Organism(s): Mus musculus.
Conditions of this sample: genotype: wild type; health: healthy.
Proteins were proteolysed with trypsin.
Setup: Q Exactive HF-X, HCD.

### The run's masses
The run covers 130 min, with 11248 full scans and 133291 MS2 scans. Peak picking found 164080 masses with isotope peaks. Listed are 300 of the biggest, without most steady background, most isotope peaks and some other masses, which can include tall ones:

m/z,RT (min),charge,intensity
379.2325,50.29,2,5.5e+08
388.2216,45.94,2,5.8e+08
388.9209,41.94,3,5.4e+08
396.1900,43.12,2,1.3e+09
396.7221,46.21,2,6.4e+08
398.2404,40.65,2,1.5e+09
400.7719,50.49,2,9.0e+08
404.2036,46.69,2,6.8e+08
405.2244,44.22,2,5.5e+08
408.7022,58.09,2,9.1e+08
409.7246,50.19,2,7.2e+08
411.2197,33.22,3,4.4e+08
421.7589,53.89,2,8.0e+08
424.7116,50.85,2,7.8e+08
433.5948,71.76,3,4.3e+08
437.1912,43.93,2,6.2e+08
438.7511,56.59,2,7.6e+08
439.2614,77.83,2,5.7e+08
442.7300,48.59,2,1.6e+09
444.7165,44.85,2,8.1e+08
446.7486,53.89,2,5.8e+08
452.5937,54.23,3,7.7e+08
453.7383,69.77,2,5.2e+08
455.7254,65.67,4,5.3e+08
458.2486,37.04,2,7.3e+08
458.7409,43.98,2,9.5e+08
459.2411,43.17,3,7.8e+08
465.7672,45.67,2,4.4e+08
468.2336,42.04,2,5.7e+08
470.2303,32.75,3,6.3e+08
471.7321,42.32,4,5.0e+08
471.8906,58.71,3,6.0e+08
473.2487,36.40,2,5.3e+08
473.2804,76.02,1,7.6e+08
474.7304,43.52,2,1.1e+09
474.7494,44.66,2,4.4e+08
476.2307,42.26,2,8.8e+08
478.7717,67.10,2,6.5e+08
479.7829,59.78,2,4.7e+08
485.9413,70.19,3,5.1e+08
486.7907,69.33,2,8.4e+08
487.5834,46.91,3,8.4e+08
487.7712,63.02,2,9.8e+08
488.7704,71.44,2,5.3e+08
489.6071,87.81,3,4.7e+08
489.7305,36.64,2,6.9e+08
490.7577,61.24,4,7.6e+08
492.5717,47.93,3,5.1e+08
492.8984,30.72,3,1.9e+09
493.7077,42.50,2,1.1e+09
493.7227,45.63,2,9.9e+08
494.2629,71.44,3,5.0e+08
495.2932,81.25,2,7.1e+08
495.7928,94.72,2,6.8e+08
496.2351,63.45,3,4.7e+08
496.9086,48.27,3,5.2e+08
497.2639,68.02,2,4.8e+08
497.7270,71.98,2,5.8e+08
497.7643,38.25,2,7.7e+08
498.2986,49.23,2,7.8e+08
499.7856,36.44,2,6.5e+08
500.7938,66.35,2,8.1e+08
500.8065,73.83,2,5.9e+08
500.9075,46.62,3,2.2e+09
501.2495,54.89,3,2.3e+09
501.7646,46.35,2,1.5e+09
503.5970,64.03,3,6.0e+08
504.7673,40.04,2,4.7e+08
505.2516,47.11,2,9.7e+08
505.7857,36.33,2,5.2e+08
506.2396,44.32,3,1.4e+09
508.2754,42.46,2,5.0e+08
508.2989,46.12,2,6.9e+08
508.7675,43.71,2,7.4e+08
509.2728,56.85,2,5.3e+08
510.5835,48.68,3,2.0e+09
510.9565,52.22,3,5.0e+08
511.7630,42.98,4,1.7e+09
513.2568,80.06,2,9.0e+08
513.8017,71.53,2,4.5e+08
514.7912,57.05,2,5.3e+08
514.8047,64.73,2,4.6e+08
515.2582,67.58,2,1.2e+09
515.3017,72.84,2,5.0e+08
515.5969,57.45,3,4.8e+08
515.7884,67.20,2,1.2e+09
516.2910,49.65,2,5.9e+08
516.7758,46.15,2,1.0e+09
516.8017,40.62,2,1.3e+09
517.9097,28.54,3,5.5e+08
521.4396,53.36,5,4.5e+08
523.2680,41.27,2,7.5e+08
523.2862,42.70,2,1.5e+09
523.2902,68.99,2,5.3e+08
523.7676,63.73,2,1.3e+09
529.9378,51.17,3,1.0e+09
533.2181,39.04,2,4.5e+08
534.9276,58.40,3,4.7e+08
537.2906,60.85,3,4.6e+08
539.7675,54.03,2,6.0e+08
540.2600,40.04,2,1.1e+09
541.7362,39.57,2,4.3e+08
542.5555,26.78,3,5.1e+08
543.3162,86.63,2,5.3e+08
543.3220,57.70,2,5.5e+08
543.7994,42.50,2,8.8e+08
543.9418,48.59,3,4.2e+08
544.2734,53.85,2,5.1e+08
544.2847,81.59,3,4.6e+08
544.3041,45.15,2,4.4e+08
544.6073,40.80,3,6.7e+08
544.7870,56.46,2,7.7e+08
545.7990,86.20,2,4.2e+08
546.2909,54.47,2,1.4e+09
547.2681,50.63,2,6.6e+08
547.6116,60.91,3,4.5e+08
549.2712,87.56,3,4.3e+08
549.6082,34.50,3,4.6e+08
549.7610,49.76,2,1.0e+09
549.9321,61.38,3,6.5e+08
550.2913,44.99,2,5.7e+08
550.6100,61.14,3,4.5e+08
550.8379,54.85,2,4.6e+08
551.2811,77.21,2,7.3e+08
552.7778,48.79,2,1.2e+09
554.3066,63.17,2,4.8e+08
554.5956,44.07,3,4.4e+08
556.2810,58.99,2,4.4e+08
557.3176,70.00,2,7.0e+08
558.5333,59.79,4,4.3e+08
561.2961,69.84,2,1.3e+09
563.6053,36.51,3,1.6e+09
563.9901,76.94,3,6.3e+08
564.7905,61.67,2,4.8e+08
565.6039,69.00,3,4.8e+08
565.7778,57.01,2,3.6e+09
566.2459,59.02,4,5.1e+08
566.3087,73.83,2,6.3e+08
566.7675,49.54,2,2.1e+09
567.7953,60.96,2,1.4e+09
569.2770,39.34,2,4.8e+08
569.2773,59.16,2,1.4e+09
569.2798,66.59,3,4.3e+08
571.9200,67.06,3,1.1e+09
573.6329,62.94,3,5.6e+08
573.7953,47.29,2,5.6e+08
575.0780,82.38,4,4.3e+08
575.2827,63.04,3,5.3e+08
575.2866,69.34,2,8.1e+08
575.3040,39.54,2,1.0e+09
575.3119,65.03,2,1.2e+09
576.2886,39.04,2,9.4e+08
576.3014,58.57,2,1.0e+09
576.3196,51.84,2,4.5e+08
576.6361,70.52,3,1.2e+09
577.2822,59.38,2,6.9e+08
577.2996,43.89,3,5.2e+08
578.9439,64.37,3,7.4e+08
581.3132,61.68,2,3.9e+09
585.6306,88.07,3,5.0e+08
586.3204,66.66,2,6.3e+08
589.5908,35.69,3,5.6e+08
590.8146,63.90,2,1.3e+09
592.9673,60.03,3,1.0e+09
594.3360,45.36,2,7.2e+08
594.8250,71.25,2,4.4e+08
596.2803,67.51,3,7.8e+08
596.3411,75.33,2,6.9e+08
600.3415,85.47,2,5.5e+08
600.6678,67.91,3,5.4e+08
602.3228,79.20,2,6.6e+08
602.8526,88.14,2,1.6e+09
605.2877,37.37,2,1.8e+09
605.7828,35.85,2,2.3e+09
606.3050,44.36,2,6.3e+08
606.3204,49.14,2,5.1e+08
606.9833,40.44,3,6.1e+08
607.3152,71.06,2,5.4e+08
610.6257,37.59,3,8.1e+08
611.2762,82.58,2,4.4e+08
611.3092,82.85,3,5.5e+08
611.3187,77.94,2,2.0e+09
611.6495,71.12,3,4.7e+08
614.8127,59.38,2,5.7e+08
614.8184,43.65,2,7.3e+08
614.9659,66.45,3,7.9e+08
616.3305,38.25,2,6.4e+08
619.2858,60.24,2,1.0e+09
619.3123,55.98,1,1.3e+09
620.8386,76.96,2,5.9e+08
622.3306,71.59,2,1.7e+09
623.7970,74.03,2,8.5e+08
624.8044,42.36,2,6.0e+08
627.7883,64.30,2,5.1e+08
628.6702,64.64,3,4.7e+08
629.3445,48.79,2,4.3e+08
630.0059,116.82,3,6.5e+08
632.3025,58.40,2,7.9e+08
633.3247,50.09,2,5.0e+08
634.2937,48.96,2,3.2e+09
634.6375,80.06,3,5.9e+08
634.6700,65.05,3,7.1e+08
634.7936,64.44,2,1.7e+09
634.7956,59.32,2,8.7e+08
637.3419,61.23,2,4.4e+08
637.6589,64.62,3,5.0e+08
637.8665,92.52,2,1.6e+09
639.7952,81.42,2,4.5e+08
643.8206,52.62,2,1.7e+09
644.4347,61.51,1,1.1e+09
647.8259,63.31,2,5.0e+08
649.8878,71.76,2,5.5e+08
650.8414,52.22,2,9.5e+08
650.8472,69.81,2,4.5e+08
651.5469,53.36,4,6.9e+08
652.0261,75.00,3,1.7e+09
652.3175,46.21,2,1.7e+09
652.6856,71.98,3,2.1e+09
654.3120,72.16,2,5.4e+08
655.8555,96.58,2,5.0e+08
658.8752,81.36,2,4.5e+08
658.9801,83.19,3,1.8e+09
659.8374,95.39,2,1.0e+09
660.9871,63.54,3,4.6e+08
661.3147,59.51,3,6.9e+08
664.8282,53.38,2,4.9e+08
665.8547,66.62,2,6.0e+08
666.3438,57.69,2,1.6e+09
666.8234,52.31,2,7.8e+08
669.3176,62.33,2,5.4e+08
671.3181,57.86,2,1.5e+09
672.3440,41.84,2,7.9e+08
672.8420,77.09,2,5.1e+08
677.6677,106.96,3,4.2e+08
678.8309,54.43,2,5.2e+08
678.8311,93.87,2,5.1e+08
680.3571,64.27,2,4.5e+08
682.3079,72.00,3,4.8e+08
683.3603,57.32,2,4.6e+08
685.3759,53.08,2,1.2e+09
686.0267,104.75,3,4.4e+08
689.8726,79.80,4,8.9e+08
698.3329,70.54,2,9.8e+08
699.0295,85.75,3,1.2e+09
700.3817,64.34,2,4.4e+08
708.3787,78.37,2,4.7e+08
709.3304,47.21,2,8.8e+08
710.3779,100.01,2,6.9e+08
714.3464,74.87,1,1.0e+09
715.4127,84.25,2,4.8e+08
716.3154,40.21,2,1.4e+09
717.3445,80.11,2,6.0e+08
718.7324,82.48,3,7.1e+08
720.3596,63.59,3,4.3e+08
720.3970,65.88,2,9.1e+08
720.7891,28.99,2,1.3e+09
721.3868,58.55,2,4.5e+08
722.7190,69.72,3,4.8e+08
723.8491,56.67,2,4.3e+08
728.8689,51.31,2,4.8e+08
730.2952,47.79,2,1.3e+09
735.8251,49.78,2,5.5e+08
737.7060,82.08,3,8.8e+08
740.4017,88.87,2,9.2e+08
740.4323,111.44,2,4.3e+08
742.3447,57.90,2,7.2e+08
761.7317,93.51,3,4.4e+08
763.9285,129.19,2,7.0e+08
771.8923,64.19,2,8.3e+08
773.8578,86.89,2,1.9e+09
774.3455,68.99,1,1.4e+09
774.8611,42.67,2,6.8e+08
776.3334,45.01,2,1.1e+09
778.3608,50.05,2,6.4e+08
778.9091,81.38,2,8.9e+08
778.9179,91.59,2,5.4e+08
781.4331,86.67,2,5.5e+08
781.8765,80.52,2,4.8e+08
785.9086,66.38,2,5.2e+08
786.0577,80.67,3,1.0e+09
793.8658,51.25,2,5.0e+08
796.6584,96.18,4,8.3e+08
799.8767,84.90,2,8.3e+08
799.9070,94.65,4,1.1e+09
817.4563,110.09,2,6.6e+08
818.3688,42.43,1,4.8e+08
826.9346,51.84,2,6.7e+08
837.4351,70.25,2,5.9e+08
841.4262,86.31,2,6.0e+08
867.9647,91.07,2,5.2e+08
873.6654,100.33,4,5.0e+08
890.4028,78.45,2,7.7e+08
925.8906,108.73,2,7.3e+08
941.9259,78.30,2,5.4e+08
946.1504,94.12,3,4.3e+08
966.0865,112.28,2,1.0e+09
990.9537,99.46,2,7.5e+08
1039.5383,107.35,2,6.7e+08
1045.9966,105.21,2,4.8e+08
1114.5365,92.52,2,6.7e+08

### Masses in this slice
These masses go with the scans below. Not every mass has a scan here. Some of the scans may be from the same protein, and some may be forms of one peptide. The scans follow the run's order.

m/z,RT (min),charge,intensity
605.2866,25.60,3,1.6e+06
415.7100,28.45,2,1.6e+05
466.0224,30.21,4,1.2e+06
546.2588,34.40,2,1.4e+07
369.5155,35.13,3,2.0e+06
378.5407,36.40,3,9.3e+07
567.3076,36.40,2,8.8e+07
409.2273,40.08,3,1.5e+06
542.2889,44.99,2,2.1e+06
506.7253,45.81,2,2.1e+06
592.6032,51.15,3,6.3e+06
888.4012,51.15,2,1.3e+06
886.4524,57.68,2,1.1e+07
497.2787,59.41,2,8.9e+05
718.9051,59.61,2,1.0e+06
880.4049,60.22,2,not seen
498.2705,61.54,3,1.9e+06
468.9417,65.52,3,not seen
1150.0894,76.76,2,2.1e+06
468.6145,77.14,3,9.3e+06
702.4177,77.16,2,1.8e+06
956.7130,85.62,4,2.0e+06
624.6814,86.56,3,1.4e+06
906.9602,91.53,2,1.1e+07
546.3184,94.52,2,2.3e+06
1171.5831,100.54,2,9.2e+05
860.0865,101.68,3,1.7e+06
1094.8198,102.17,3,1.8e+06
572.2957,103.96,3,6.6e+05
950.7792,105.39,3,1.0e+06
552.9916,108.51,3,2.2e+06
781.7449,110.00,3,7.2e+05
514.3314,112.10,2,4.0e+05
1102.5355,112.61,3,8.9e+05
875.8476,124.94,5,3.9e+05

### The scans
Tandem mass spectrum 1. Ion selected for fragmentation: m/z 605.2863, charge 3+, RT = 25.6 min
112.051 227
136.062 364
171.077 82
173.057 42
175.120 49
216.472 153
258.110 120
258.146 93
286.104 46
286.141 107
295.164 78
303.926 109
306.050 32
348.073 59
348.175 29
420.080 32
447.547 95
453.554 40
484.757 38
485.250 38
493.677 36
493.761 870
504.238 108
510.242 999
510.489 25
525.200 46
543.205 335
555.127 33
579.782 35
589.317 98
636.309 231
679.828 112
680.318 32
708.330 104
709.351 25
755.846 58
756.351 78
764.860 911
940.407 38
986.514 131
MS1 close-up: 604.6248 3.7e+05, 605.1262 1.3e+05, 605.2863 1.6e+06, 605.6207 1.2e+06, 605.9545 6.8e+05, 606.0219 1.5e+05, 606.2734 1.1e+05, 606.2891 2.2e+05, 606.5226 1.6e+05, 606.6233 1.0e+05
Potential peptides:
#1 DGIP(+15.99)GSP(+15.99)GDPGKDGGSGRR (confidence 0.90)
Source protein: Collagen alpha-3(VI) chain (Col6a3, E9PWQ3)
Explained peaks: 510.24 = y(16)+++ | 764.86 = y(16)++ | 493.76 = y(10)++ | 543.21 = P(+15.99)GSP(+15.99)GD internal | 636.31 = y(13)++ | 986.51 = y(10)+ | 258.11 = P(+15.99)GS internal | 679.83 = y(14)++ | 286.14 = b(3)+ | 708.33 = y(15)++ | 589.32 = y(6)+ | 258.15 = a(3)+ | 171.08 = P(+15.99)G internal | 756.35 = y(16)-NH3++ | 295.16 = y(6)++ | 755.85 = y(16)-H2O++ | 175.12 = y(1)+ | 286.10 = P(+15.99)GD internal | 173.06 = b(2)+ | 484.76 = y(10)-H2O++ | 485.25 = y(10)-NH3++ | 579.78 = y(12)++

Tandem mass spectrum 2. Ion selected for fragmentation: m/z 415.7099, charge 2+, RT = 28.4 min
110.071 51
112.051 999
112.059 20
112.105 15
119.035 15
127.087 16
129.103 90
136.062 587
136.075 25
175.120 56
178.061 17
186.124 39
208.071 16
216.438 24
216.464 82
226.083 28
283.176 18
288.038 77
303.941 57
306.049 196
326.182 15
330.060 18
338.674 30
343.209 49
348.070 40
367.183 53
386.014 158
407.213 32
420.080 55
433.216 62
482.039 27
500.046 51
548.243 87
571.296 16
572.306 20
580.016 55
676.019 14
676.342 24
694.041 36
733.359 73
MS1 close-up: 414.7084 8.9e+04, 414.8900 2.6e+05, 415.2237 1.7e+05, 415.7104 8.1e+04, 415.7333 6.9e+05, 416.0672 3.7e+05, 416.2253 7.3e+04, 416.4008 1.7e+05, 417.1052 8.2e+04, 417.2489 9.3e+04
Potential peptides:
#1 PGKDGGSGR (confidence 0.85)
Source protein: Collagen alpha-3(VI) chain (Col6a3, E9PWQ3)
Explained peaks: 548.24 = y(6)+ | 733.36 = y(8)+ | 433.22 = y(5)+ | 175.12 = y(1)+ | 367.18 = y(8)++ | 338.67 = y(7)++ | 676.34 = y(7)+ | 283.18 = b(3)+ | 127.09 = a(2)+

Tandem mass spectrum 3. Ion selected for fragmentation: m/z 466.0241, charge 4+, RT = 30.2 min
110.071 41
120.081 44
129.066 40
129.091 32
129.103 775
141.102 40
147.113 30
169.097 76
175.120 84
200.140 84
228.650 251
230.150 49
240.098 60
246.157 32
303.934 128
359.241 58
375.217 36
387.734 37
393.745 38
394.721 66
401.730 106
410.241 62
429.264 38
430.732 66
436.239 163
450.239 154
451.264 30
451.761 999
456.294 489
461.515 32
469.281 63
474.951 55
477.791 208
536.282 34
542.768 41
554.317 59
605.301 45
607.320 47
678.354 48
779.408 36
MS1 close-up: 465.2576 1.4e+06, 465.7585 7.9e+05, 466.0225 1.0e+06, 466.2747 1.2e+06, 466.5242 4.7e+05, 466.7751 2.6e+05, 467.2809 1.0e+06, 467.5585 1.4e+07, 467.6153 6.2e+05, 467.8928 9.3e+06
Potential peptides:
#1 (-17.03)-QQAKPAATKPATTKPLAR (confidence 0.99)
Source protein: Collagen alpha-3(VI) chain (Col6a3, E9PWQ3)
Explained peaks: 456.29 = y(4)+ | 228.65 = y(4)++ | 477.79 = y(9)++ | 175.12 = y(1)+ | 469.28 = y(9)-NH3++ | 240.10 = b(2)+ | 359.24 = y(3)+ | 474.95 = y(14)+++ | 678.35 = b(7)+ | 607.32 = b(6)+ | 393.75 = y(7)++ | 429.26 = y(8)++ | 779.41 = b(8)+ | 536.28 = b(5)+ | 246.16 = y(2)+ | 461.52 = precursor-H2O++++

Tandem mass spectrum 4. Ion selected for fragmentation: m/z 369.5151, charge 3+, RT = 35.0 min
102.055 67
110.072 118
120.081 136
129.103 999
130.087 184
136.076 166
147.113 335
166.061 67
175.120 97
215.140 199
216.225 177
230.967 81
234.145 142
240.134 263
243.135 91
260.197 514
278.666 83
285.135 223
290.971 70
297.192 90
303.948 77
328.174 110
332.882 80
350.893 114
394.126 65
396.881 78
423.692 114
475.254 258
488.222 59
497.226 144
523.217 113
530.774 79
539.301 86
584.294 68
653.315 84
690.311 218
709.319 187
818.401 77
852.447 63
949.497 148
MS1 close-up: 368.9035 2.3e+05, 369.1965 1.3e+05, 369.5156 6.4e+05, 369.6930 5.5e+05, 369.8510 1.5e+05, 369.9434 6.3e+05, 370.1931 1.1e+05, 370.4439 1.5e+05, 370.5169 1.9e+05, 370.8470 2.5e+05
Potential peptides:
#1 LFHSVC(+57.02)ESK (confidence 0.99)
Source protein: N-alpha-acetyltransferase 15, NatA auxiliary subunit (Naa15, Q80UM3)
Explained peaks: 129.10 = y(1)-H2O+ | 147.11 = y(1)+ | 709.32 = y(6)+ | 130.09 = y(1)-NH3+ | 497.23 = y(8)++ | 234.15 = y(2)+ | 120.08 = Imm-F | 110.07 = Imm-H | 423.69 = y(7)++ | 523.22 = y(4)+ | 102.06 = Imm-E | 488.22 = y(8)-H2O++

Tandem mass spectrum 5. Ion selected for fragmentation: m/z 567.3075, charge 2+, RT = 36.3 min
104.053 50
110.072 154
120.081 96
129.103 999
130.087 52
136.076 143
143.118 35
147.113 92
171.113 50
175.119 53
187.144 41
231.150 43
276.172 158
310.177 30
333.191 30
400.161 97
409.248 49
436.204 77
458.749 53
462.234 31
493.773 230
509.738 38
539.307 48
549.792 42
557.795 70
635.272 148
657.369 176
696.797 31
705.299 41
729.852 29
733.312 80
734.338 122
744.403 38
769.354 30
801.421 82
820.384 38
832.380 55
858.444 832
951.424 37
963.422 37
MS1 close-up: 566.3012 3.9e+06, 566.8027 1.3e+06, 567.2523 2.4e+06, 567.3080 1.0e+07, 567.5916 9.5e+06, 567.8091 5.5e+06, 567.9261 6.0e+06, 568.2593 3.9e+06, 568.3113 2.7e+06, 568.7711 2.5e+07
Potential peptides:
#1 FKGGSPLNTGR (confidence 0.99)
Source protein: Collagen alpha-3(VI) chain (Col6a3, E9PWQ3)
Explained peaks: 858.44 = y(9)+ | 493.77 = y(10)++ | 657.37 = y(6)+ | 276.17 = b(2)+ | 120.08 = Imm-F | 801.42 = b(8)+ | 175.12 = y(1)+ | 744.40 = y(7)+ | 333.19 = b(3)+

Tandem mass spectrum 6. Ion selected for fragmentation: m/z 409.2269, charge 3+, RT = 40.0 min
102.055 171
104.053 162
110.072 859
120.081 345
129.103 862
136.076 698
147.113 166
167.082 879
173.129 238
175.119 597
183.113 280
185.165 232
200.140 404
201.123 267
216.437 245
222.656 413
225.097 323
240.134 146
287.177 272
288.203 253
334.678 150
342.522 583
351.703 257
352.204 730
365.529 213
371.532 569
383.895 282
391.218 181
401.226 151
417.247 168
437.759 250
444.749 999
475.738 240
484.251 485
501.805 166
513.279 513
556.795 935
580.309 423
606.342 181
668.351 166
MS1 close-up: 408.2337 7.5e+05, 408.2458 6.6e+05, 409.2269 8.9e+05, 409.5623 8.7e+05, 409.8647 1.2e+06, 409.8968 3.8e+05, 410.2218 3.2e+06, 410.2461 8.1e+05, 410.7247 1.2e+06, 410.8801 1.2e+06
Potential peptides:
#1 ISHSLDELRR (confidence 0.99)
Source protein: Alpha-catulin (Ctnnal1, O88327)
Explained peaks: 444.75 = y(7)++ | 556.80 = y(9)++ | 110.07 = Imm-H | 175.12 = y(1)+ | 342.52 = y(8)+++ | 371.53 = y(9)+++ | 513.28 = y(8)++ | 222.66 = y(3)++ | 183.11 = b(2)-H2O+ | 287.18 = y(4)++ | 201.12 = b(2)+ | 173.13 = a(2)+ | 102.06 = Imm-E

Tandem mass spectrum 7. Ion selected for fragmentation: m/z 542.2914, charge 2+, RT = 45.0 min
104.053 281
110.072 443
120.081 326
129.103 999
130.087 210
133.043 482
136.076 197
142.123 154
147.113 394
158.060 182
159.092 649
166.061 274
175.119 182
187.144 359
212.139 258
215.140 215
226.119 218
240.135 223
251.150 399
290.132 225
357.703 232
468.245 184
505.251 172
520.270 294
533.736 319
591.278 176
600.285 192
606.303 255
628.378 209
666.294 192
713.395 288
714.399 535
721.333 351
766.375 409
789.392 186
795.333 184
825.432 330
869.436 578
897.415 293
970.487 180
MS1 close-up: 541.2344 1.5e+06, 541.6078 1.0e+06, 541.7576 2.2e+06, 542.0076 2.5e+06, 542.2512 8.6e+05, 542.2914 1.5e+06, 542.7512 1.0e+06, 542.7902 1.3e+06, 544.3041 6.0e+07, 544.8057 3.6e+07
Potential peptides:
#1 LTSSVQSFSK (confidence 0.90)
Source protein: Alpha-catulin (Ctnnal1, O88327)
Explained peaks: 129.10 = y(1)-H2O+ | 869.44 = y(8)+ | 147.11 = y(1)+ | 187.14 = a(2)+ | 120.08 = Imm-F | 215.14 = b(2)+ | 130.09 = y(1)-NH3+ | 468.25 = y(4)+ | 970.49 = y(9)+

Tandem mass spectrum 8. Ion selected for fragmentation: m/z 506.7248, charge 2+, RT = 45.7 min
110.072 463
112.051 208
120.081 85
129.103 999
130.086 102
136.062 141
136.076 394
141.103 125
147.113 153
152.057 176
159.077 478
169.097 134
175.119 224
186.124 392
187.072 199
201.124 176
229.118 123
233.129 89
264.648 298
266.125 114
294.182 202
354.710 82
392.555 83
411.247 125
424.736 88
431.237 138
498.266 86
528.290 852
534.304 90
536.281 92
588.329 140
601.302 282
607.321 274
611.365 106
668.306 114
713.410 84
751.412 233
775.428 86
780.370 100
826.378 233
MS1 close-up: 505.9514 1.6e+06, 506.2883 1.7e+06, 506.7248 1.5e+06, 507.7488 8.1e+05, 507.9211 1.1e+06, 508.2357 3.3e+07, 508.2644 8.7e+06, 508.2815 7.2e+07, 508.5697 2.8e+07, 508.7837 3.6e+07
Potential peptides:
#1 DAGTC(+57.02)VDFK (confidence 0.99)
Source protein: Collagen alpha-3(VI) chain (Col6a3, E9PWQ3)
Explained peaks: 129.10 = y(1)-H2O+ | 159.08 = a(2)+ | 826.38 = y(7)+ | 294.18 = y(2)+ | 187.07 = b(2)+ | 147.11 = y(1)+ | 668.31 = y(5)+ | 130.09 = y(1)-NH3+ | 120.08 = Imm-F
Probably co-isolated: DLIHGAPVGKPAANR [z=3] - 175.12 = y(1)+ | 229.12 = b(2)+ | 431.24 = y(4)+ | 528.29 = y(5)+ | 536.28 = b(5)+ | 607.32 = b(6)+ | 713.41 = y(7)+

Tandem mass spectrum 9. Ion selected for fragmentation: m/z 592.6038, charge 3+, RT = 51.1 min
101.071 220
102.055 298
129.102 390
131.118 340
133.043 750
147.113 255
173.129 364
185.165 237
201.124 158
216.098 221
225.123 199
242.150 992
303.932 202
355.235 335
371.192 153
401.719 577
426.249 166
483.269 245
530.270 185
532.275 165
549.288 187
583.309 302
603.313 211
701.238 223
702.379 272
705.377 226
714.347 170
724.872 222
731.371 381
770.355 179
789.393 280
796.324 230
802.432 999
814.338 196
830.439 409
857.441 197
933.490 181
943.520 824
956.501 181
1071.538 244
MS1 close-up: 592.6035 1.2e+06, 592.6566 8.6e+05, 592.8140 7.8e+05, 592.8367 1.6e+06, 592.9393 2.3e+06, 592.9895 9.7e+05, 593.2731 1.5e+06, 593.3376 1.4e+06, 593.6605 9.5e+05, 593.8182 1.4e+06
Potential peptides:
#1 DAM(+15.99)HETLC(+57.02)PGVTDVSK (confidence 0.90)
Source protein: Collagen alpha-3(VI) chain (Col6a3, E9PWQ3)
Explained peaks: 802.43 = y(8)+ | 133.04 = Imm-C(cam) | 401.72 = y(8)++ | 129.10 = y(1)-H2O+ | 102.06 = Imm-E | 147.11 = y(1)+ | 796.32 = b(7)-H2O+ | 705.38 = y(7)+ | 814.34 = b(7)+ | 549.29 = y(5)+

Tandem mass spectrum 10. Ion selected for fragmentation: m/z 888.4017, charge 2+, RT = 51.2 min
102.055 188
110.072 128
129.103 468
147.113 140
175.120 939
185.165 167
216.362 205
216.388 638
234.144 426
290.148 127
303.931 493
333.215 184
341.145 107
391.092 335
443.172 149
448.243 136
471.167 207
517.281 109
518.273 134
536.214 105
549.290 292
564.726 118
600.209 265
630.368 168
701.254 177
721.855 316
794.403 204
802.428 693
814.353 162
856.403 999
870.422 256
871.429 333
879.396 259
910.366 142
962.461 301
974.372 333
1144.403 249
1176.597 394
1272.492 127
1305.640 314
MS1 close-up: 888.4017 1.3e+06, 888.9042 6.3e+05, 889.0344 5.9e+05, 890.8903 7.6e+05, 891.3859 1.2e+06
Same neutral mass as scan 9, at another charge and at about the same time. Shared peaks include that scan's b(7)+, y(1)+, y(5)+ and y(8)+.
Potential peptides:
#1 DAM(+15.99)HETLC(+57.02)PGVTDVSK (confidence 0.99)
Source protein: Collagen alpha-3(VI) chain (Col6a3, E9PWQ3)
Explained peaks: 856.40 = precursor-CH4SO++ | 802.43 = y(8)+ | 129.10 = y(1)-H2O+ | 234.14 = y(2)+ | 1176.60 = y(11)+ | 974.37 = b(8)+ | 721.86 = y(13)++ | 1305.64 = y(12)+ | 962.46 = y(9)+ | 549.29 = y(5)+ | 600.21 = b(5)+ | 879.40 = precursor-H2O++ | 471.17 = b(4)+ | 102.06 = Imm-E | 333.22 = y(3)+ | 701.25 = b(6)+ | 814.35 = b(7)+ | 443.17 = a(4)+ | 147.11 = y(1)+ | 448.24 = y(4)+ | 110.07 = Imm-H | 564.73 = b(10)++ | 536.21 = b(9)++

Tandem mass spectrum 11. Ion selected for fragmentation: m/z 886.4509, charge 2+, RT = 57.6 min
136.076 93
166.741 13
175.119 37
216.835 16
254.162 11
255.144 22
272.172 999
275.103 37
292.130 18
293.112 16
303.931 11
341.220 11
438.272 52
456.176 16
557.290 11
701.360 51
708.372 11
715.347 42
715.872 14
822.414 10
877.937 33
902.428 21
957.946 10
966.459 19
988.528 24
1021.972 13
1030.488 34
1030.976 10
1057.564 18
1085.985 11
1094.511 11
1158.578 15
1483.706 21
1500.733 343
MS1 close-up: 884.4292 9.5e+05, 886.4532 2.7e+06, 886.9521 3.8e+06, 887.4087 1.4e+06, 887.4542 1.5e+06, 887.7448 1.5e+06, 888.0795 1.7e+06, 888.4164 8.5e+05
Potential peptides:
#1 NIDRTDLQTITNDPR (confidence 0.60)
Source protein: Collagen alpha-3(VI) chain (Col6a3, E9PWQ3), if the peptide is right
Explained peaks: 272.17 = y(2)+ | 1500.73 = b(13)+ | 175.12 = y(1)+ | 877.94 = precursor-NH3++ | 255.14 = y(2)-NH3+ | 1483.71 = b(13)-NH3+ | 1057.56 = y(9)+ | 254.16 = y(2)-H2O+

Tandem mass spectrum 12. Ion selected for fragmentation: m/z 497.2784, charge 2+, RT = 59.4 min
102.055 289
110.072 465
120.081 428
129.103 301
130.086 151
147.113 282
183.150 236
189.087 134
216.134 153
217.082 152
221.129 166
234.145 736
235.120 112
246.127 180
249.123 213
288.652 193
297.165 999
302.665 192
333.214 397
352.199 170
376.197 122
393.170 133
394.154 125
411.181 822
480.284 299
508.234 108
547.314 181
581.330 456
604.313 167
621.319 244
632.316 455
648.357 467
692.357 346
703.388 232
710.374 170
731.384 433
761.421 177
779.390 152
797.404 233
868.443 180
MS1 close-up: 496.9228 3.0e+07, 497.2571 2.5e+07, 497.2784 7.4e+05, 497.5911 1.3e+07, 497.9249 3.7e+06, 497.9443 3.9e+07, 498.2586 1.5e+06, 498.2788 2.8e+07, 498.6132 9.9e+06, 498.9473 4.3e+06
Potential peptides:
#1 HLITHTGSK (confidence 0.40)
Source protein: Zinc finger and SCAN domain-containing protein 10 (Zscan10, Q3URR7), if the peptide is right
Explained peaks: 234.15 = y(2)+ | 110.07 = Imm-H | 129.10 = y(1)-H2O+ | 147.11 = y(1)+ | 703.39 = b(6)+ | 352.20 = b(6)++ | 216.13 = y(2)-H2O+ | 130.09 = y(1)-NH3+
Probably co-isolated: C(+57.02)LHPLASETFVSK [z=3] - 333.21 = y(3)+ | 411.18 = b(3)+ | 480.28 = y(4)+ | 508.23 = b(4)+ | 581.33 = y(5)+ | 621.32 = b(5)+ | 692.36 = b(6)+ | 710.37 = y(6)+ | 779.39 = b(7)+ | 797.40 = y(7)+ | 868.44 = y(8)+

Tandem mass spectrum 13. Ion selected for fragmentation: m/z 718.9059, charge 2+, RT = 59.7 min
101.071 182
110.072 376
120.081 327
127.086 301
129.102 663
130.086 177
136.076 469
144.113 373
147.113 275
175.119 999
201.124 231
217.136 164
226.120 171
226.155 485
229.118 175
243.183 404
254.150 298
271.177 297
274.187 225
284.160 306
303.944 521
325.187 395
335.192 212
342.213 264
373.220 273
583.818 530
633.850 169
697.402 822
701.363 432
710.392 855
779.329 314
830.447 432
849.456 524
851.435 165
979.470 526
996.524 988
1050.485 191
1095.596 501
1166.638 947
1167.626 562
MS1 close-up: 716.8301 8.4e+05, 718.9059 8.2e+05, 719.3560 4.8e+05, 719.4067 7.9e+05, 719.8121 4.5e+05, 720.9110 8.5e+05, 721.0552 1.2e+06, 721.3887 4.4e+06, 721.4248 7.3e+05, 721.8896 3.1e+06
Potential peptides:
#1 K(+43.01)VAVFFSNKPTR (confidence 0.35)
Source protein: Collagen alpha-3(VI) chain (Col6a3, E9PWQ3), if the peptide is right
Explained peaks: 175.12 = y(1)+ | 996.52 = y(8)+ | 1166.64 = y(10)+ | 710.39 = precursor-NH3++ | 583.82 = y(10)++ | 849.46 = y(7)+ | 1095.60 = y(9)+ | 226.16 = KP internal | 243.18 = a(2)+ | 325.19 = b(3)-NH3+ | 144.11 = a(1)+ | 120.08 = Imm-F | 254.15 = b(2)-NH3+ | 271.18 = b(2)+ | 373.22 = y(3)+ | 342.21 = b(3)+

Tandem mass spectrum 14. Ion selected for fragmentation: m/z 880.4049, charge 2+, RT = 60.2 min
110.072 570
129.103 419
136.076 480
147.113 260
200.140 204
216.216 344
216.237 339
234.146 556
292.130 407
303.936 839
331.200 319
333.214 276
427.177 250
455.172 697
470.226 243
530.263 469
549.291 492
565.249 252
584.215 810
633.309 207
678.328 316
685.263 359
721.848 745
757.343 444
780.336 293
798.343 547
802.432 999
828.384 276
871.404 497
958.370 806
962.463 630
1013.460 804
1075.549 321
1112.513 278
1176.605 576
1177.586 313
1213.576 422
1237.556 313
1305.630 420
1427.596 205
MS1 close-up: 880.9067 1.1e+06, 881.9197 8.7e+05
Relative to scan 10, this peptide measures about 15.99 Da lighter. The peaks in common include that scan's y(2)+, y(3)+, y(5)+, y(8)+, y(9)+, y(11)+, y(12)+ and y(13)++. Moved by the same mass: that scan's b(4)+ to 455.17, b(5)+ to 584.22, b(6)+ to 685.26, b(7)+ to 798.34, b(8)+ to 958.37.
Potential peptides:
#1 DAMHETLC(+57.02)PGVTDVSK (confidence 0.99)
Source protein: Collagen alpha-3(VI) chain (Col6a3, E9PWQ3)
Explained peaks: 802.43 = y(8)+ | 584.22 = b(5)+ | 958.37 = b(8)+ | 721.85 = y(13)++ | 455.17 = b(4)+ | 962.46 = y(9)+ | 1176.61 = y(11)+ | 110.07 = Imm-H | 234.15 = y(2)+ | 798.34 = b(7)+ | 871.40 = precursor-H2O++ | 549.29 = y(5)+ | 1305.63 = y(12)+ | 129.10 = y(1)-H2O+ | 685.26 = b(6)+ | 1075.55 = y(10)+ | 780.34 = b(7)-H2O+ | 333.21 = y(3)+ | 147.11 = y(1)+ | 427.18 = a(4)+ | 470.23 = PGVTD internal | 1427.60 = b(13)+

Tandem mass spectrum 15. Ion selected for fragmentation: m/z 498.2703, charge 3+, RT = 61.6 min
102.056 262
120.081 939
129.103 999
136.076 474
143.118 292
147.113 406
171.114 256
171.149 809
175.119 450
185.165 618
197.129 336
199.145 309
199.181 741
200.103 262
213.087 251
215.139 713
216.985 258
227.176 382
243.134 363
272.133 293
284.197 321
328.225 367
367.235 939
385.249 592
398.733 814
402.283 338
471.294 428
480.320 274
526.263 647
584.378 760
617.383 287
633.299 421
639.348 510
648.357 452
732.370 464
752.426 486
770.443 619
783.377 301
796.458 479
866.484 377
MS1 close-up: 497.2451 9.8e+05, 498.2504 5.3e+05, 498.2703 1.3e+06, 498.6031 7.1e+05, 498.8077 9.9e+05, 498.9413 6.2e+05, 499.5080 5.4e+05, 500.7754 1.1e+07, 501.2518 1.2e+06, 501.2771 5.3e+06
Potential peptides:
#1 SQ(+0.98)RPYVLTADTLK (confidence 0.40)
Source protein: Collagen alpha-3(VI) chain (Col6a3, E9PWQ3), if the peptide is right
Explained peaks: 129.10 = y(1)-H2O+ | 136.08 = Imm-Y | 732.37 = b(6)+ | 648.36 = y(6)+ | 633.30 = b(5)+ | 147.11 = y(1)+

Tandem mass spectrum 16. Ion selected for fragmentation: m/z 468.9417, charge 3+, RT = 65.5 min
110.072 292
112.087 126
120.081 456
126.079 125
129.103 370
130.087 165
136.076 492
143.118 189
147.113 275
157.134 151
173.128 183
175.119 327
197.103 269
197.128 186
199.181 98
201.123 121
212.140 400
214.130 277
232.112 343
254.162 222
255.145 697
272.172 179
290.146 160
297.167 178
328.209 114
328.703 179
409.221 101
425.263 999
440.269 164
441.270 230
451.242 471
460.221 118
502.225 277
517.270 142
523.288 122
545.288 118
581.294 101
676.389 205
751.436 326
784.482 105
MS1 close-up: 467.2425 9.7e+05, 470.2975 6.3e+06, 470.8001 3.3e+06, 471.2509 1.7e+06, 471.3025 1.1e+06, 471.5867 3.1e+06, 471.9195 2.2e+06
Potential peptides:
#1 QIIDAIN(+0.98)KVVYK (confidence 0.55)
Source protein: Collagen alpha-3(VI) chain (Col6a3, E9PWQ3), if the peptide is right
Explained peaks: 136.08 = Imm-Y | 129.10 = y(1)-H2O+ | 751.44 = y(6)+ | 147.11 = y(1)+ | 130.09 = y(1)-NH3+ | 523.29 = b(5)-H2O+

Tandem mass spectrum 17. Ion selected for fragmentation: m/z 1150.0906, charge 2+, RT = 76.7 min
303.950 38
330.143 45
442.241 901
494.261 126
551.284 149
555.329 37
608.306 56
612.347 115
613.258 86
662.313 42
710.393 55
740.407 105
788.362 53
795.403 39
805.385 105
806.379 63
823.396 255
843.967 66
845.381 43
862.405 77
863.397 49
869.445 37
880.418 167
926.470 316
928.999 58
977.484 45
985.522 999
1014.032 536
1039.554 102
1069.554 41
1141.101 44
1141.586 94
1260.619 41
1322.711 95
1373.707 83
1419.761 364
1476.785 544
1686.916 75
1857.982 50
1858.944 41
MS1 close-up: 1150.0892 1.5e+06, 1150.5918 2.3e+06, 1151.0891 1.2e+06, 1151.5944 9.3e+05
Potential peptides:
#1 GSQGP(+15.99)P(+15.99)GPIGPP(+15.99)GLIGEQGIP(+15.99)GPR (confidence 0.70)
Source protein: Collagen alpha-3(VI) chain (Col6a3, E9PWQ3), if the peptide is right
Explained peaks: 985.52 = y(20)++ | 442.24 = y(4)+ | 1476.79 = y(15)+ | 1014.03 = y(21)++ | 1419.76 = y(14)+ | 926.47 = y(9)+ | 823.40 = b(9)+ | 880.42 = b(10)+ | 551.28 = P(+15.99)P(+15.99)GPIG internal | 494.26 = P(+15.99)P(+15.99)GPI internal | 612.35 = y(6)+ | 740.41 = y(7)+ | 805.39 = b(9)-H2O+ | 1039.55 = y(10)+ | 1322.71 = y(13)+ | 1141.59 = precursor-NH3++ | 613.26 = b(7)+ | 1373.71 = b(15)+ | 862.41 = b(10)-H2O+ | 1686.92 = y(17)+ | 843.97 = y(17)++ | 929.00 = y(19)++ | 863.40 = b(10)-NH3+ | 330.14 = b(4)+ | 1260.62 = b(14)+ | 1069.55 = y(22)-NH3++ | 795.40 = a(9)+ | 555.33 = y(5)+ | 869.45 = y(8)+

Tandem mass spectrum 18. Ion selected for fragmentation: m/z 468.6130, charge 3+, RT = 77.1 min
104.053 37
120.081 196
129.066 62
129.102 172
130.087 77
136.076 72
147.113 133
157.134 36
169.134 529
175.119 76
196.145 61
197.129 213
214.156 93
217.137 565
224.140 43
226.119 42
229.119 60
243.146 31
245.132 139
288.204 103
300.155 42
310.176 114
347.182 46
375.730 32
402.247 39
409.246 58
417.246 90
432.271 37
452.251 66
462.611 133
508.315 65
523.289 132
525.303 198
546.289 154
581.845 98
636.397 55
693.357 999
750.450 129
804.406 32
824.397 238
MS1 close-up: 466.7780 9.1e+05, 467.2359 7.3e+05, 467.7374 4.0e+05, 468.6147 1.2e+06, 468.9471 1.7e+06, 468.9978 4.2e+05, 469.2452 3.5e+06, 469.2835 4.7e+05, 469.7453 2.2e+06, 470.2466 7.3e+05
Potential peptides:
#1 QIIDAINKVVYK (confidence 0.99)
Source protein: Collagen alpha-3(VI) chain (Col6a3, E9PWQ3)
Explained peaks: 525.30 = y(9)++ | 129.10 = y(1)-H2O+ | 147.11 = y(1)+ | 462.61 = precursor-H2O+++ | 523.29 = b(5)-H2O+ | 750.45 = y(6)+ | 310.18 = y(2)+ | 581.85 = y(10)++ | 214.16 = a(2)+ | 130.09 = y(1)-NH3+ | 136.08 = Imm-Y | 452.25 = b(4)-H2O+ | 508.32 = y(4)+ | 409.25 = y(3)+ | 224.14 = b(2)-H2O+ | 300.16 = IDA internal | 432.27 = y(7)++ | 375.73 = y(6)++
Probably co-isolated: LMFEELR [z=2] - 175.12 = y(1)+ | 245.13 = b(2)+ | 288.20 = y(2)+ | 417.25 = y(3)+ | 546.29 = y(4)+ | 693.36 = y(5)+ | 824.40 = y(6)+

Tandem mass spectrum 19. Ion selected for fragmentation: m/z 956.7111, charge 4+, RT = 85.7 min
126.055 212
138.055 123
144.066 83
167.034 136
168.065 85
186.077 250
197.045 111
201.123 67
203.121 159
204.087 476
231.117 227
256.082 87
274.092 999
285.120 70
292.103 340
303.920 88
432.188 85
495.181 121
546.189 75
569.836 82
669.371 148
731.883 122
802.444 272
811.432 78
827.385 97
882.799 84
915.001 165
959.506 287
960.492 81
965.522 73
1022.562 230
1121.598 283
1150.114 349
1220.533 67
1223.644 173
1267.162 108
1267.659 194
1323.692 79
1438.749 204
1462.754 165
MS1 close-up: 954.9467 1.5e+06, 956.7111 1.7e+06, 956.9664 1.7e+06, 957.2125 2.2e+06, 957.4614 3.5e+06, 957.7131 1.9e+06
Potential peptides: no reliable match

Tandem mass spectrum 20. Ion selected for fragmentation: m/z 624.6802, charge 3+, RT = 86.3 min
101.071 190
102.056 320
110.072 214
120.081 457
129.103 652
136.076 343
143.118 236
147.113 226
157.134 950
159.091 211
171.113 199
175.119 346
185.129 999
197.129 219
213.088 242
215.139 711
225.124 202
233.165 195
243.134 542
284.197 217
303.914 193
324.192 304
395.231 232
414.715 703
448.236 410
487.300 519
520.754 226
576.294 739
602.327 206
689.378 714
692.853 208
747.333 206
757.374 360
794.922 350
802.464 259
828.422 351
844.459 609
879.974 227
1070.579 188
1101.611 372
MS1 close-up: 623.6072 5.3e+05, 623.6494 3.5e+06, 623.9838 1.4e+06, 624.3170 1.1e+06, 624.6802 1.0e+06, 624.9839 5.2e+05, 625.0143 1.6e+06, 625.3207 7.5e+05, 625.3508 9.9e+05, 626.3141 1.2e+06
Potential peptides:
#1 LAVEETKGELLLQLC(+57.02)R (confidence 0.99)
Source protein: N-alpha-acetyltransferase 15, NatA auxiliary subunit (Naa15, Q80UM3)
Explained peaks: 185.13 = b(2)+ | 157.13 = a(2)+ | 576.29 = y(4)+ | 689.38 = y(5)+ | 215.14 = EL-CO internal | 844.46 = y(14)++ | 243.13 = EL internal | 448.24 = y(3)+ | 1101.61 = y(9)+ | 794.92 = y(13)++ | 175.12 = y(1)+ | 102.06 = Imm-E | 802.46 = y(6)+ | 143.12 = AV-CO internal | 395.23 = b(4)-H2O+ | 879.97 = y(15)++ | 284.20 = b(3)+ | 225.12 = EL-H2O internal | 171.11 = AV internal | 101.07 = Imm-Q | 1070.58 = b(10)+

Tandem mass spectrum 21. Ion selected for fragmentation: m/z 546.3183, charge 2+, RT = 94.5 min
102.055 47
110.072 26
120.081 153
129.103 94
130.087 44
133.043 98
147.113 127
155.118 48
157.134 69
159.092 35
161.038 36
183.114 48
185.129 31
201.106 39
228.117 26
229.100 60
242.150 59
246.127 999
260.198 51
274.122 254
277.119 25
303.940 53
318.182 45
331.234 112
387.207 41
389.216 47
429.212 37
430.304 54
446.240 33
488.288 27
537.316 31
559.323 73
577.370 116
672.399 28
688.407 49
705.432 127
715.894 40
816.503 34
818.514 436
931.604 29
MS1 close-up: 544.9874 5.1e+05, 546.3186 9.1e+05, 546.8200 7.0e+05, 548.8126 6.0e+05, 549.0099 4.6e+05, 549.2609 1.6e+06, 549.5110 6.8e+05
Potential peptides:
#1 C(+57.02)ILQFVAIK (confidence 0.99)
Source protein: ADP-ribose pyrophosphatase, mitochondrial (Nudt9, Q8BVU5)
Explained peaks: 246.13 = a(2)+ | 818.51 = y(7)+ | 274.12 = b(2)+ | 120.08 = Imm-F | 705.43 = y(6)+ | 147.11 = y(1)+ | 577.37 = y(5)+ | 331.23 = y(3)+ | 133.04 = a(1)+ | 129.10 = y(1)-H2O+ | 157.13 = AI-CO internal | 242.15 = LQ internal | 430.30 = y(4)+ | 260.20 = y(2)+ | 688.41 = y(6)-NH3+ | 318.18 = FVA internal | 130.09 = y(1)-NH3+ | 387.21 = b(3)+ | 446.24 = QFVA internal | 185.13 = AI internal | 537.32 = precursor-H2O++ | 931.60 = y(8)+ | 488.29 = LQFV internal

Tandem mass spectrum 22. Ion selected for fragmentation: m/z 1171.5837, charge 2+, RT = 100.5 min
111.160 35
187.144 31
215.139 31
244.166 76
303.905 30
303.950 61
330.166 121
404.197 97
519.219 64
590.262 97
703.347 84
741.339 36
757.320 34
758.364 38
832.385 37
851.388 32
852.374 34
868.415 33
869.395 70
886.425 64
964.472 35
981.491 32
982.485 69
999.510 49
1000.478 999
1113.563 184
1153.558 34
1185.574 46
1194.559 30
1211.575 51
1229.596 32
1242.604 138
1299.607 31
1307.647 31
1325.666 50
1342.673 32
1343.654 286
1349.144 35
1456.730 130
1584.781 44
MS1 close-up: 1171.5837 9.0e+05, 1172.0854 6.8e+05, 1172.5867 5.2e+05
Potential peptides:
#1 TLDLSNNQLTEIPAELADC(+57.02)PK (confidence 0.99)
Source protein: Leucine-rich repeat-containing protein 47 (Lrrc47, Q505F5)
Explained peaks: 1000.48 = y(9)+ | 1343.65 = y(12)+ | 1113.56 = y(10)+ | 1242.60 = y(11)+ | 1456.73 = y(13)+ | 330.17 = b(3)+ | 590.26 = y(5)+ | 404.20 = y(3)+ | 703.35 = y(6)+ | 244.17 = y(2)+ | 869.40 = b(8)-NH3+ | 982.49 = b(9)-NH3+ | 519.22 = y(4)+ | 886.43 = b(8)+ | 1325.67 = b(12)-NH3+ | 999.51 = b(9)+ | 1584.78 = y(14)+ | 758.36 = b(7)+ | 832.39 = y(7)+ | 741.34 = b(7)-NH3+ | 868.42 = b(8)-H2O+ | 1229.60 = b(11)+ | 1342.67 = b(12)+ | 981.49 = b(9)-H2O+ | 215.14 = b(2)+ | 187.14 = a(2)+

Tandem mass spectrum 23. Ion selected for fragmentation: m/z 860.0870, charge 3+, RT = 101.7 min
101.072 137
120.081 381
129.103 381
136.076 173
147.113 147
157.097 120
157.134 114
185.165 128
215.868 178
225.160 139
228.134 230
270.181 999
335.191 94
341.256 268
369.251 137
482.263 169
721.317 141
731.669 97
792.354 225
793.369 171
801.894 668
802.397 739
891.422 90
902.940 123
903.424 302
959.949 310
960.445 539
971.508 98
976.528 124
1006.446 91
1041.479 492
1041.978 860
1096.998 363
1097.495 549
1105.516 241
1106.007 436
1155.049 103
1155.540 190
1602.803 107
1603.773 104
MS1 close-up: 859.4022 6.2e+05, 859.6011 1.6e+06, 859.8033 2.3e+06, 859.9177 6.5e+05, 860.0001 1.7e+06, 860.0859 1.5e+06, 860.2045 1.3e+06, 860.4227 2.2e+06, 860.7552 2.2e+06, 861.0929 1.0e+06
Potential peptides:
#1 VGLVQYNSDPTDEFFLRDFSTK (confidence 0.90)
Source protein: Collagen alpha-3(VI) chain (Col6a3, E9PWQ3)
Explained peaks: 270.18 = b(3)+ | 1041.98 = y(17)++ isotope | 802.40 = y(13)++ isotope | 801.89 = y(13)++ | 1097.50 = y(18)-NH3++ isotope | 960.45 = y(16)++ isotope | 1041.48 = y(17)++ | 129.10 = a(2)+ | 120.08 = Imm-F | 1097.00 = y(18)-NH3++ | 959.95 = y(16)++ | 341.26 = a(4)+ | 1105.52 = y(18)++ | 228.13 = VQ internal | 136.08 = Imm-Y | 482.26 = y(4)+ | 147.11 = y(1)+ | 101.07 = Imm-Q | 369.25 = b(4)+ | 902.94 = y(15)++ | 157.10 = b(2)+ | 1602.80 = y(13)+ | 1155.05 = y(19)++ | 335.19 = y(3)+

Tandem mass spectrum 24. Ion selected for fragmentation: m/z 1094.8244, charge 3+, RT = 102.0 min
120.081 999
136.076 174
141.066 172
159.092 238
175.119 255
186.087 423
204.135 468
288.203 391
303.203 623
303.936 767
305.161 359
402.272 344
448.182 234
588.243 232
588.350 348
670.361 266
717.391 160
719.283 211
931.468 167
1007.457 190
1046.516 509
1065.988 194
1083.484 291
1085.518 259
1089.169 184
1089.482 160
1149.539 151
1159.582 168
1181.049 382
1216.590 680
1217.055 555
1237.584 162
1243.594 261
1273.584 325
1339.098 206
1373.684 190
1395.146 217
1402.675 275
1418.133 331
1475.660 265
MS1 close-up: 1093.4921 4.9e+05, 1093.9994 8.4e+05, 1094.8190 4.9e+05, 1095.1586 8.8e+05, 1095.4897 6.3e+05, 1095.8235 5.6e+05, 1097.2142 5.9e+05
Potential peptides:
#1 GGAFDGTMNGPFGHGYGEGAGEGIDDVEWVVGK (confidence 0.90)
Source protein: EH domain-containing protein 1 (Ehd1, Q9WVK4)
Explained peaks: 120.08 = Imm-F | 303.20 = y(3)+ | 1046.52 = y(9)+ | 204.14 = y(2)+ | 186.09 = b(3)+ | 588.35 = y(5)+ | 402.27 = y(4)+ | 1418.13 = y(28)++ | 1273.58 = y(25)++ | 1402.68 = y(13)+ | 1475.66 = y(29)++ | 159.09 = Imm-W | 448.18 = b(5)+ | 588.24 = b(7)-H2O+ | 719.28 = b(8)-H2O+ | 1339.10 = y(26)++ | 1065.99 = y(21)++ | 136.08 = Imm-Y | 717.39 = y(6)+

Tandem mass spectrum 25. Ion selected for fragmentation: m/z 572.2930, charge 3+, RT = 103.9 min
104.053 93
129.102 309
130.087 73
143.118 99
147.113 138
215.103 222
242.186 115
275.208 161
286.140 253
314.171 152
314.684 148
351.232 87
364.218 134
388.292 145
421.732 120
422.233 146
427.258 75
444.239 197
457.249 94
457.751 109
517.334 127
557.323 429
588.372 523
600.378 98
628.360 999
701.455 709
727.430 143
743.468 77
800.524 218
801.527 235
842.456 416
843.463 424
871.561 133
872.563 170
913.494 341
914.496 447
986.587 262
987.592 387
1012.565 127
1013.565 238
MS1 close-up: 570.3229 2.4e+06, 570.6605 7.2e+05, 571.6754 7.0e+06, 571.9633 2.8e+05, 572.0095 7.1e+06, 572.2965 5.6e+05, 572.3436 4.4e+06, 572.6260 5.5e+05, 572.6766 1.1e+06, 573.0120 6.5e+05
Potential peptides:
#1 ELHC(+57.02)TAMQLAADLLK isolated at M+1 (confidence 0.55)
Source protein: Alpha-catulin (Ctnnal1, O88327), if the peptide is right
Explained peaks: 129.10 = y(1)-H2O+ | 147.11 = y(1)+ | 242.19 = y(2)-H2O+ | 104.05 = Imm-M | 743.47 = y(7)+ | 427.26 = y(8)-H2O++ | 130.09 = y(1)-NH3+

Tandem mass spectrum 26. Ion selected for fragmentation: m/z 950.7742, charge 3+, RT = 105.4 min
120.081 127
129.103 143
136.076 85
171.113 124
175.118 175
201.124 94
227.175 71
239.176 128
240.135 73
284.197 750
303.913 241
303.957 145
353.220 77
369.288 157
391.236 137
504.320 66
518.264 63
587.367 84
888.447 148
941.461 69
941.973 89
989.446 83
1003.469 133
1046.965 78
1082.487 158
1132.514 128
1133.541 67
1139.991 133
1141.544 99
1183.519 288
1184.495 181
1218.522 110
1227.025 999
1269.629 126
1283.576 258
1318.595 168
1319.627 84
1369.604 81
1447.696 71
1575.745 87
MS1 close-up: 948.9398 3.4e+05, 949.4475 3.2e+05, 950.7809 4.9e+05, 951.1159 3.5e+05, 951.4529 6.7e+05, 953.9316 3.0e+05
Potential peptides:
#1 LGLLSSDADC(+57.02)EIEKWEDEENEIVR isolated at M+1 (confidence 0.99)
Source protein: Alpha-catulin (Ctnnal1, O88327)
Explained peaks: 1227.03 = y(20)++ | 284.20 = b(3)+ | 1183.52 = y(19)++ | 1283.58 = y(21)++ | 175.12 = y(1)+ | 1318.60 = y(10)+ | 1082.49 = y(17)++ | 888.45 = y(7)+ | 1003.47 = y(8)+ | 1139.99 = y(18)++ | 1132.51 = y(9)+ | 171.11 = b(2)+ | 1218.52 = y(20)-NH3++ | 201.12 = LS internal | 1575.75 = y(12)+ | 989.45 = y(15)++ | 1046.97 = y(16)++ | 227.18 = LL internal

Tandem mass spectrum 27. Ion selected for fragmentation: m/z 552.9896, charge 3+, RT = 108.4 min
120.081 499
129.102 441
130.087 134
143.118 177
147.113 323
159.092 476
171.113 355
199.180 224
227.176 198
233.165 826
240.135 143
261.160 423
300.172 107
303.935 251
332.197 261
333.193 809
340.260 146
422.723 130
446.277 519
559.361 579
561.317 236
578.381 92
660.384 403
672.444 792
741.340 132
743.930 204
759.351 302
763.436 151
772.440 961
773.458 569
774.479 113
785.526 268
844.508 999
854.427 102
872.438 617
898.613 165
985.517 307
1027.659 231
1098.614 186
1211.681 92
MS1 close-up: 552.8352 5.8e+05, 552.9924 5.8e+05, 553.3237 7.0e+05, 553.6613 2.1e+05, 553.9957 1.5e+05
Potential peptides:
#1 LGSDEKELILLLWK (confidence 0.99)
Source protein: Epithelial splicing regulatory protein 1 (Esrp1, Q3US41)
Explained peaks: 772.44 = y(13)++ | 333.19 = y(2)+ | 672.44 = y(5)+ | 872.44 = b(8)+ | 559.36 = y(4)+ | 446.28 = y(3)+ | 159.09 = Imm-W | 129.10 = y(1)-H2O+ | 171.11 = b(2)+ | 147.11 = y(1)+ | 985.52 = b(9)+ | 759.35 = b(7)+ | 785.53 = y(6)+ | 1027.66 = y(8)+ | 199.18 = LI-CO internal | 743.93 = y(12)++ | 227.18 = LI internal | 1098.61 = b(10)+ | 143.12 = a(2)+ | 898.61 = y(7)+ | 763.44 = y(13)-H2O++ | 340.26 = LIL internal | 240.14 = b(3)-H2O+ | 130.09 = y(1)-NH3+ | 741.34 = b(7)-H2O+ | 300.17 = LW internal | 854.43 = b(8)-H2O+ | 1211.68 = b(11)+ | 578.38 = y(9)++
Probably co-isolated: FLALVC(+57.02)ILR [z=2] - 261.16 = b(2)+ | 332.20 = b(3)+ | 561.32 = y(4)+ | 660.38 = y(5)+ | 844.51 = y(7)+

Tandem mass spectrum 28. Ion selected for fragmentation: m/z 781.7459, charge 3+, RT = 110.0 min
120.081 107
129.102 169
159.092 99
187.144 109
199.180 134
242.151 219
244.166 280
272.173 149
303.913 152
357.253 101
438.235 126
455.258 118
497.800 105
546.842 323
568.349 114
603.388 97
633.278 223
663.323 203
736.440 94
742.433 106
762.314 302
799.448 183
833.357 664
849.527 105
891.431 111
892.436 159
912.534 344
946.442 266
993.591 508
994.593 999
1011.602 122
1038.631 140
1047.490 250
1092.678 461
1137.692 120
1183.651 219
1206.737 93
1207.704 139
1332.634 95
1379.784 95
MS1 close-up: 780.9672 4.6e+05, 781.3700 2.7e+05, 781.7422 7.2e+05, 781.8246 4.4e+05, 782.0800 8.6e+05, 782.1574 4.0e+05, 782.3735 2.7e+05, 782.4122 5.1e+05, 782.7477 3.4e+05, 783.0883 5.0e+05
Potential peptides:
#1 MREVLLGIVGDLTIAESNC(+57.02)PR (confidence 0.99)
Source protein: Collagen alpha-3(VI) chain (Col6a3, E9PWQ3)
Explained peaks: 833.36 = y(7)+ | 993.59 = b(9)-H2O+ | 912.53 = b(8)+ | 762.31 = y(6)+ | 946.44 = y(8)+ | 1047.49 = y(9)+ | 633.28 = y(5)+ | 1183.65 = b(11)+ | 799.45 = b(7)+ | 272.17 = y(2)+ | 1011.60 = b(9)+ | 742.43 = b(6)+ | 1332.63 = y(12)+ | 1379.78 = b(13)-H2O+
Probably co-isolated: LLGKVTIAQGGVLPNIQAVLLPK [z=3] - 244.17 = y(2)+ | 357.25 = y(3)+ | 1038.63 = b(11)+ | 1092.68 = y(10)+ | 1137.69 = b(12)+

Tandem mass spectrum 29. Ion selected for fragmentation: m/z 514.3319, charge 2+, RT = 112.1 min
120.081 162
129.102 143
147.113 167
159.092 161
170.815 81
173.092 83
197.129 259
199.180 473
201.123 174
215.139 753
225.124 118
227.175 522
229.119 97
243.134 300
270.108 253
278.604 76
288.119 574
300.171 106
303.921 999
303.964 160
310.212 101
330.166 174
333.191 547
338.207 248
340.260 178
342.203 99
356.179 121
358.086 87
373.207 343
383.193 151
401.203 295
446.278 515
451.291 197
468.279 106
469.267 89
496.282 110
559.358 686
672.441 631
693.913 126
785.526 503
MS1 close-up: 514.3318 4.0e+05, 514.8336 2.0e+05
Compared with scan 27, this peptide measures about 629.30 Da lighter. Shared peaks include scan 27's y(1)+, y(2)+, y(3)+, y(4)+, y(5)+ and y(6)+. Moved by the same mass: scan 27's b(8)+ to 243.13 (b(2)+ here).
Potential peptides:
#1 ELILLLWK (confidence 0.99)
Source protein: Epithelial splicing regulatory protein 1 (Esrp1, Q3US41)
Explained peaks: 215.14 = a(2)+ | 559.36 = y(4)+ | 672.44 = y(5)+ | 333.19 = y(2)+ | 227.18 = LI internal | 446.28 = y(3)+ | 785.53 = y(6)+ | 199.18 = LI-CO internal | 243.13 = b(2)+ | 338.21 = b(3)-H2O+ | 451.29 = b(4)-H2O+ | 340.26 = LIL internal | 147.11 = y(1)+ | 159.09 = Imm-W | 129.10 = y(1)-H2O+ | 225.12 = b(2)-H2O+ | 300.17 = LW internal

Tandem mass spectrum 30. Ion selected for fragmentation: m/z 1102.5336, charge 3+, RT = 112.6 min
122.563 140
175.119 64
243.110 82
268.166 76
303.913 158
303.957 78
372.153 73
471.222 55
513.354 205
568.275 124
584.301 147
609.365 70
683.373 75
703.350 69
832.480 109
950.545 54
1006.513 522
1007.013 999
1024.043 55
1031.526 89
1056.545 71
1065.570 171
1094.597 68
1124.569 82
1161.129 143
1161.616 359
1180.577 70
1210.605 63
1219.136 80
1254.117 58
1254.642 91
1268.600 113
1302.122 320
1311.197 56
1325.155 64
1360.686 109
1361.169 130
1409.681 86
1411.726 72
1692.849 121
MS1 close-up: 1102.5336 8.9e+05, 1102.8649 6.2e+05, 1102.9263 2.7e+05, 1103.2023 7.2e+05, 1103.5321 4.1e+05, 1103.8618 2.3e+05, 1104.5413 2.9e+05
Potential peptides:
#1 VSVMANTPSGPVEAFDFAEYQPELFEKFR (confidence 0.60)
Source protein: Collagen alpha-3(VI) chain (Col6a3, E9PWQ3), if the peptide is right
Explained peaks: 1302.12 = y(22)++ | 1065.57 = y(8)+ | 1409.68 = y(24)++ | 268.17 = b(3)-H2O+ | 703.35 = b(7)+ | 175.12 = y(1)+

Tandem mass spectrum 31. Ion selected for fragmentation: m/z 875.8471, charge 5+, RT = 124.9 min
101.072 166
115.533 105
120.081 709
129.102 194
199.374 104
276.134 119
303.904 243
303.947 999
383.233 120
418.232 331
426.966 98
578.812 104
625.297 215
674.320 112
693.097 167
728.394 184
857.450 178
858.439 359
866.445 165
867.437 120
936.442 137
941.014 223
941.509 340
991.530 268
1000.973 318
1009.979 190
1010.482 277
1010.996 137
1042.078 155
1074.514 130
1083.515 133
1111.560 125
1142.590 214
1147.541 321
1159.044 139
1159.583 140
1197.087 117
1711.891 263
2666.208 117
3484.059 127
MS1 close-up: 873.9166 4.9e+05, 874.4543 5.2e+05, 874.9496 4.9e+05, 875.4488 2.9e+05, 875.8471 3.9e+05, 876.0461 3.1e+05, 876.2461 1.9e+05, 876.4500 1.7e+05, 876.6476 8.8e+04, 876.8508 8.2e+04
Potential peptides:
#1 HISGTEPLEITC(+57.02)IHAEETFQVTGQQIISAAETLTLHPSSK isolated at M+1 (confidence 0.60)
Source protein: Alpha-catulin (Ctnnal1, O88327), if the peptide is right
Explained peaks: 120.08 = Imm-F | 941.51 = y(18)++ isotope | 418.23 = y(4)+ | 1147.54 = b(20)++ | 1000.97 = b(18)-H2O++ | 1010.48 = b(18)++ isotope | 991.53 = y(19)++ | 941.01 = y(18)++ | 625.30 = b(6)+ | 129.10 = y(1)-H2O+ | 1009.98 = b(18)++ | 101.07 = Imm-Q | 936.44 = b(25)+++ | 1083.52 = b(19)++ | 1074.51 = b(19)-H2O++ | 1197.09 = b(21)++

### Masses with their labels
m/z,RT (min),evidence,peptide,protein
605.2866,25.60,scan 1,DGIP(+15.99)GSP(+15.99)GDPGKDGGSGRR,Col6a3
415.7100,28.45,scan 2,PGKDGGSGR,Col6a3
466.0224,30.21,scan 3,(-17.03)-QQAKPAATKPATTKPLAR,Col6a3
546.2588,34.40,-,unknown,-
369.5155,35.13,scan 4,LFHSVC(+57.02)ESK,Naa15
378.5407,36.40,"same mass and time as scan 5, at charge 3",FKGGSPLNTGR,Col6a3
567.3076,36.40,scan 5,FKGGSPLNTGR,Col6a3
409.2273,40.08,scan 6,ISHSLDELRR,Ctnnal1
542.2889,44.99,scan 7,LTSSVQSFSK,Ctnnal1
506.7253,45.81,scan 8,DAGTC(+57.02)VDFK,Col6a3
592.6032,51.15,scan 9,DAM(+15.99)HETLC(+57.02)PGVTDVSK,Col6a3
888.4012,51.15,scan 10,DAM(+15.99)HETLC(+57.02)PGVTDVSK,Col6a3
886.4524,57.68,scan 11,NIDRTDLQTITNDPR (uncertain),"Col6a3, if the peptide is right"
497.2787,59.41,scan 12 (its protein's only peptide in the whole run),HLITHTGSK (only a guess),"Zscan10, if the peptide is right (rests on one peptide)"
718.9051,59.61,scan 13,K(+43.01)VAVFFSNKPTR (only a guess),"Col6a3, if the peptide is right"
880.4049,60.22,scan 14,DAMHETLC(+57.02)PGVTDVSK,Col6a3
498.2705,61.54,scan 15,SQ(+0.98)RPYVLTADTLK (only a guess),"Col6a3, if the peptide is right"
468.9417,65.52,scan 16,QIIDAIN(+0.98)KVVYK (uncertain),"Col6a3, if the peptide is right"
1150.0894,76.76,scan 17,GSQGP(+15.99)P(+15.99)GPIGPP(+15.99)GLIGEQGIP(+15.99)GPR (uncertain),"Col6a3, if the peptide is right"
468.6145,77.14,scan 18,QIIDAINKVVYK,Col6a3
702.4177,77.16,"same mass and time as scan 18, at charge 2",QIIDAINKVVYK,Col6a3
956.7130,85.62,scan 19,unknown,-
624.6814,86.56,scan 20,LAVEETKGELLLQLC(+57.02)R,Naa15
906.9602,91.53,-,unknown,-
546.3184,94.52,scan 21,C(+57.02)ILQFVAIK,Nudt9
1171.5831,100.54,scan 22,TLDLSNNQLTEIPAELADC(+57.02)PK,Lrrc47
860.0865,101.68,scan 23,VGLVQYNSDPTDEFFLRDFSTK,Col6a3
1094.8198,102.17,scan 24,GGAFDGTMNGPFGHGYGEGAGEGIDDVEWVVGK,Ehd1
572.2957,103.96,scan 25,ELHC(+57.02)TAMQLAADLLK isolated at M+1 (uncertain),"Ctnnal1, if the peptide is right"
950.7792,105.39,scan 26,LGLLSSDADC(+57.02)EIEKWEDEENEIVR isolated at M+1,Ctnnal1
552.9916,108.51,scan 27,LGSDEKELILLLWK,Esrp1
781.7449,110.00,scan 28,MREVLLGIVGDLTIAESNC(+57.02)PR,Col6a3
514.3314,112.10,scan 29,ELILLLWK,Esrp1
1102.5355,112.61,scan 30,VSVMANTPSGPVEAFDFAEYQPELFEKFR (uncertain),"Col6a3, if the peptide is right"
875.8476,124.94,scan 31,HISGTEPLEITC(+57.02)IHAEETFQVTGQQIISAAETLTLHPSSK isolated at M+1 (uncertain),"Ctnnal1, if the peptide is right"

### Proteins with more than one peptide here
- Scans 1, 2, 3, 5, 8, 9, 10, 14, 18, 23 and 28: 9 peptides of Collagen alpha-3(VI) chain (Col6a3, E9PWQ3). These scans cover residues 1505-1515, 1675-1696, 1698-1709, 1815-1830, 2182-2200, 2418-2438, 3089-3106 and 3233-3241 of its 3284 residues. Scans 11, 13, 15, 16, 17 and 30 may belong here too.
- Scans 4 and 20: 2 peptides of N-alpha-acetyltransferase 15, NatA auxiliary subunit (Naa15, Q80UM3). These scans cover residues 224-239 and 715-723 of its 865 residues.
- Scans 6, 7 and 26: 3 peptides of Alpha-catulin (Ctnnal1, O88327). These scans cover residues 385-394, 571-594 and 636-645 of its 731 residues. Scans 25 and 31 may belong here too.
- Scans 27 and 29: 2 peptides of Epithelial splicing regulatory protein 1 (Esrp1, Q3US41). These scans cover residues 23-36 of its 680 residues.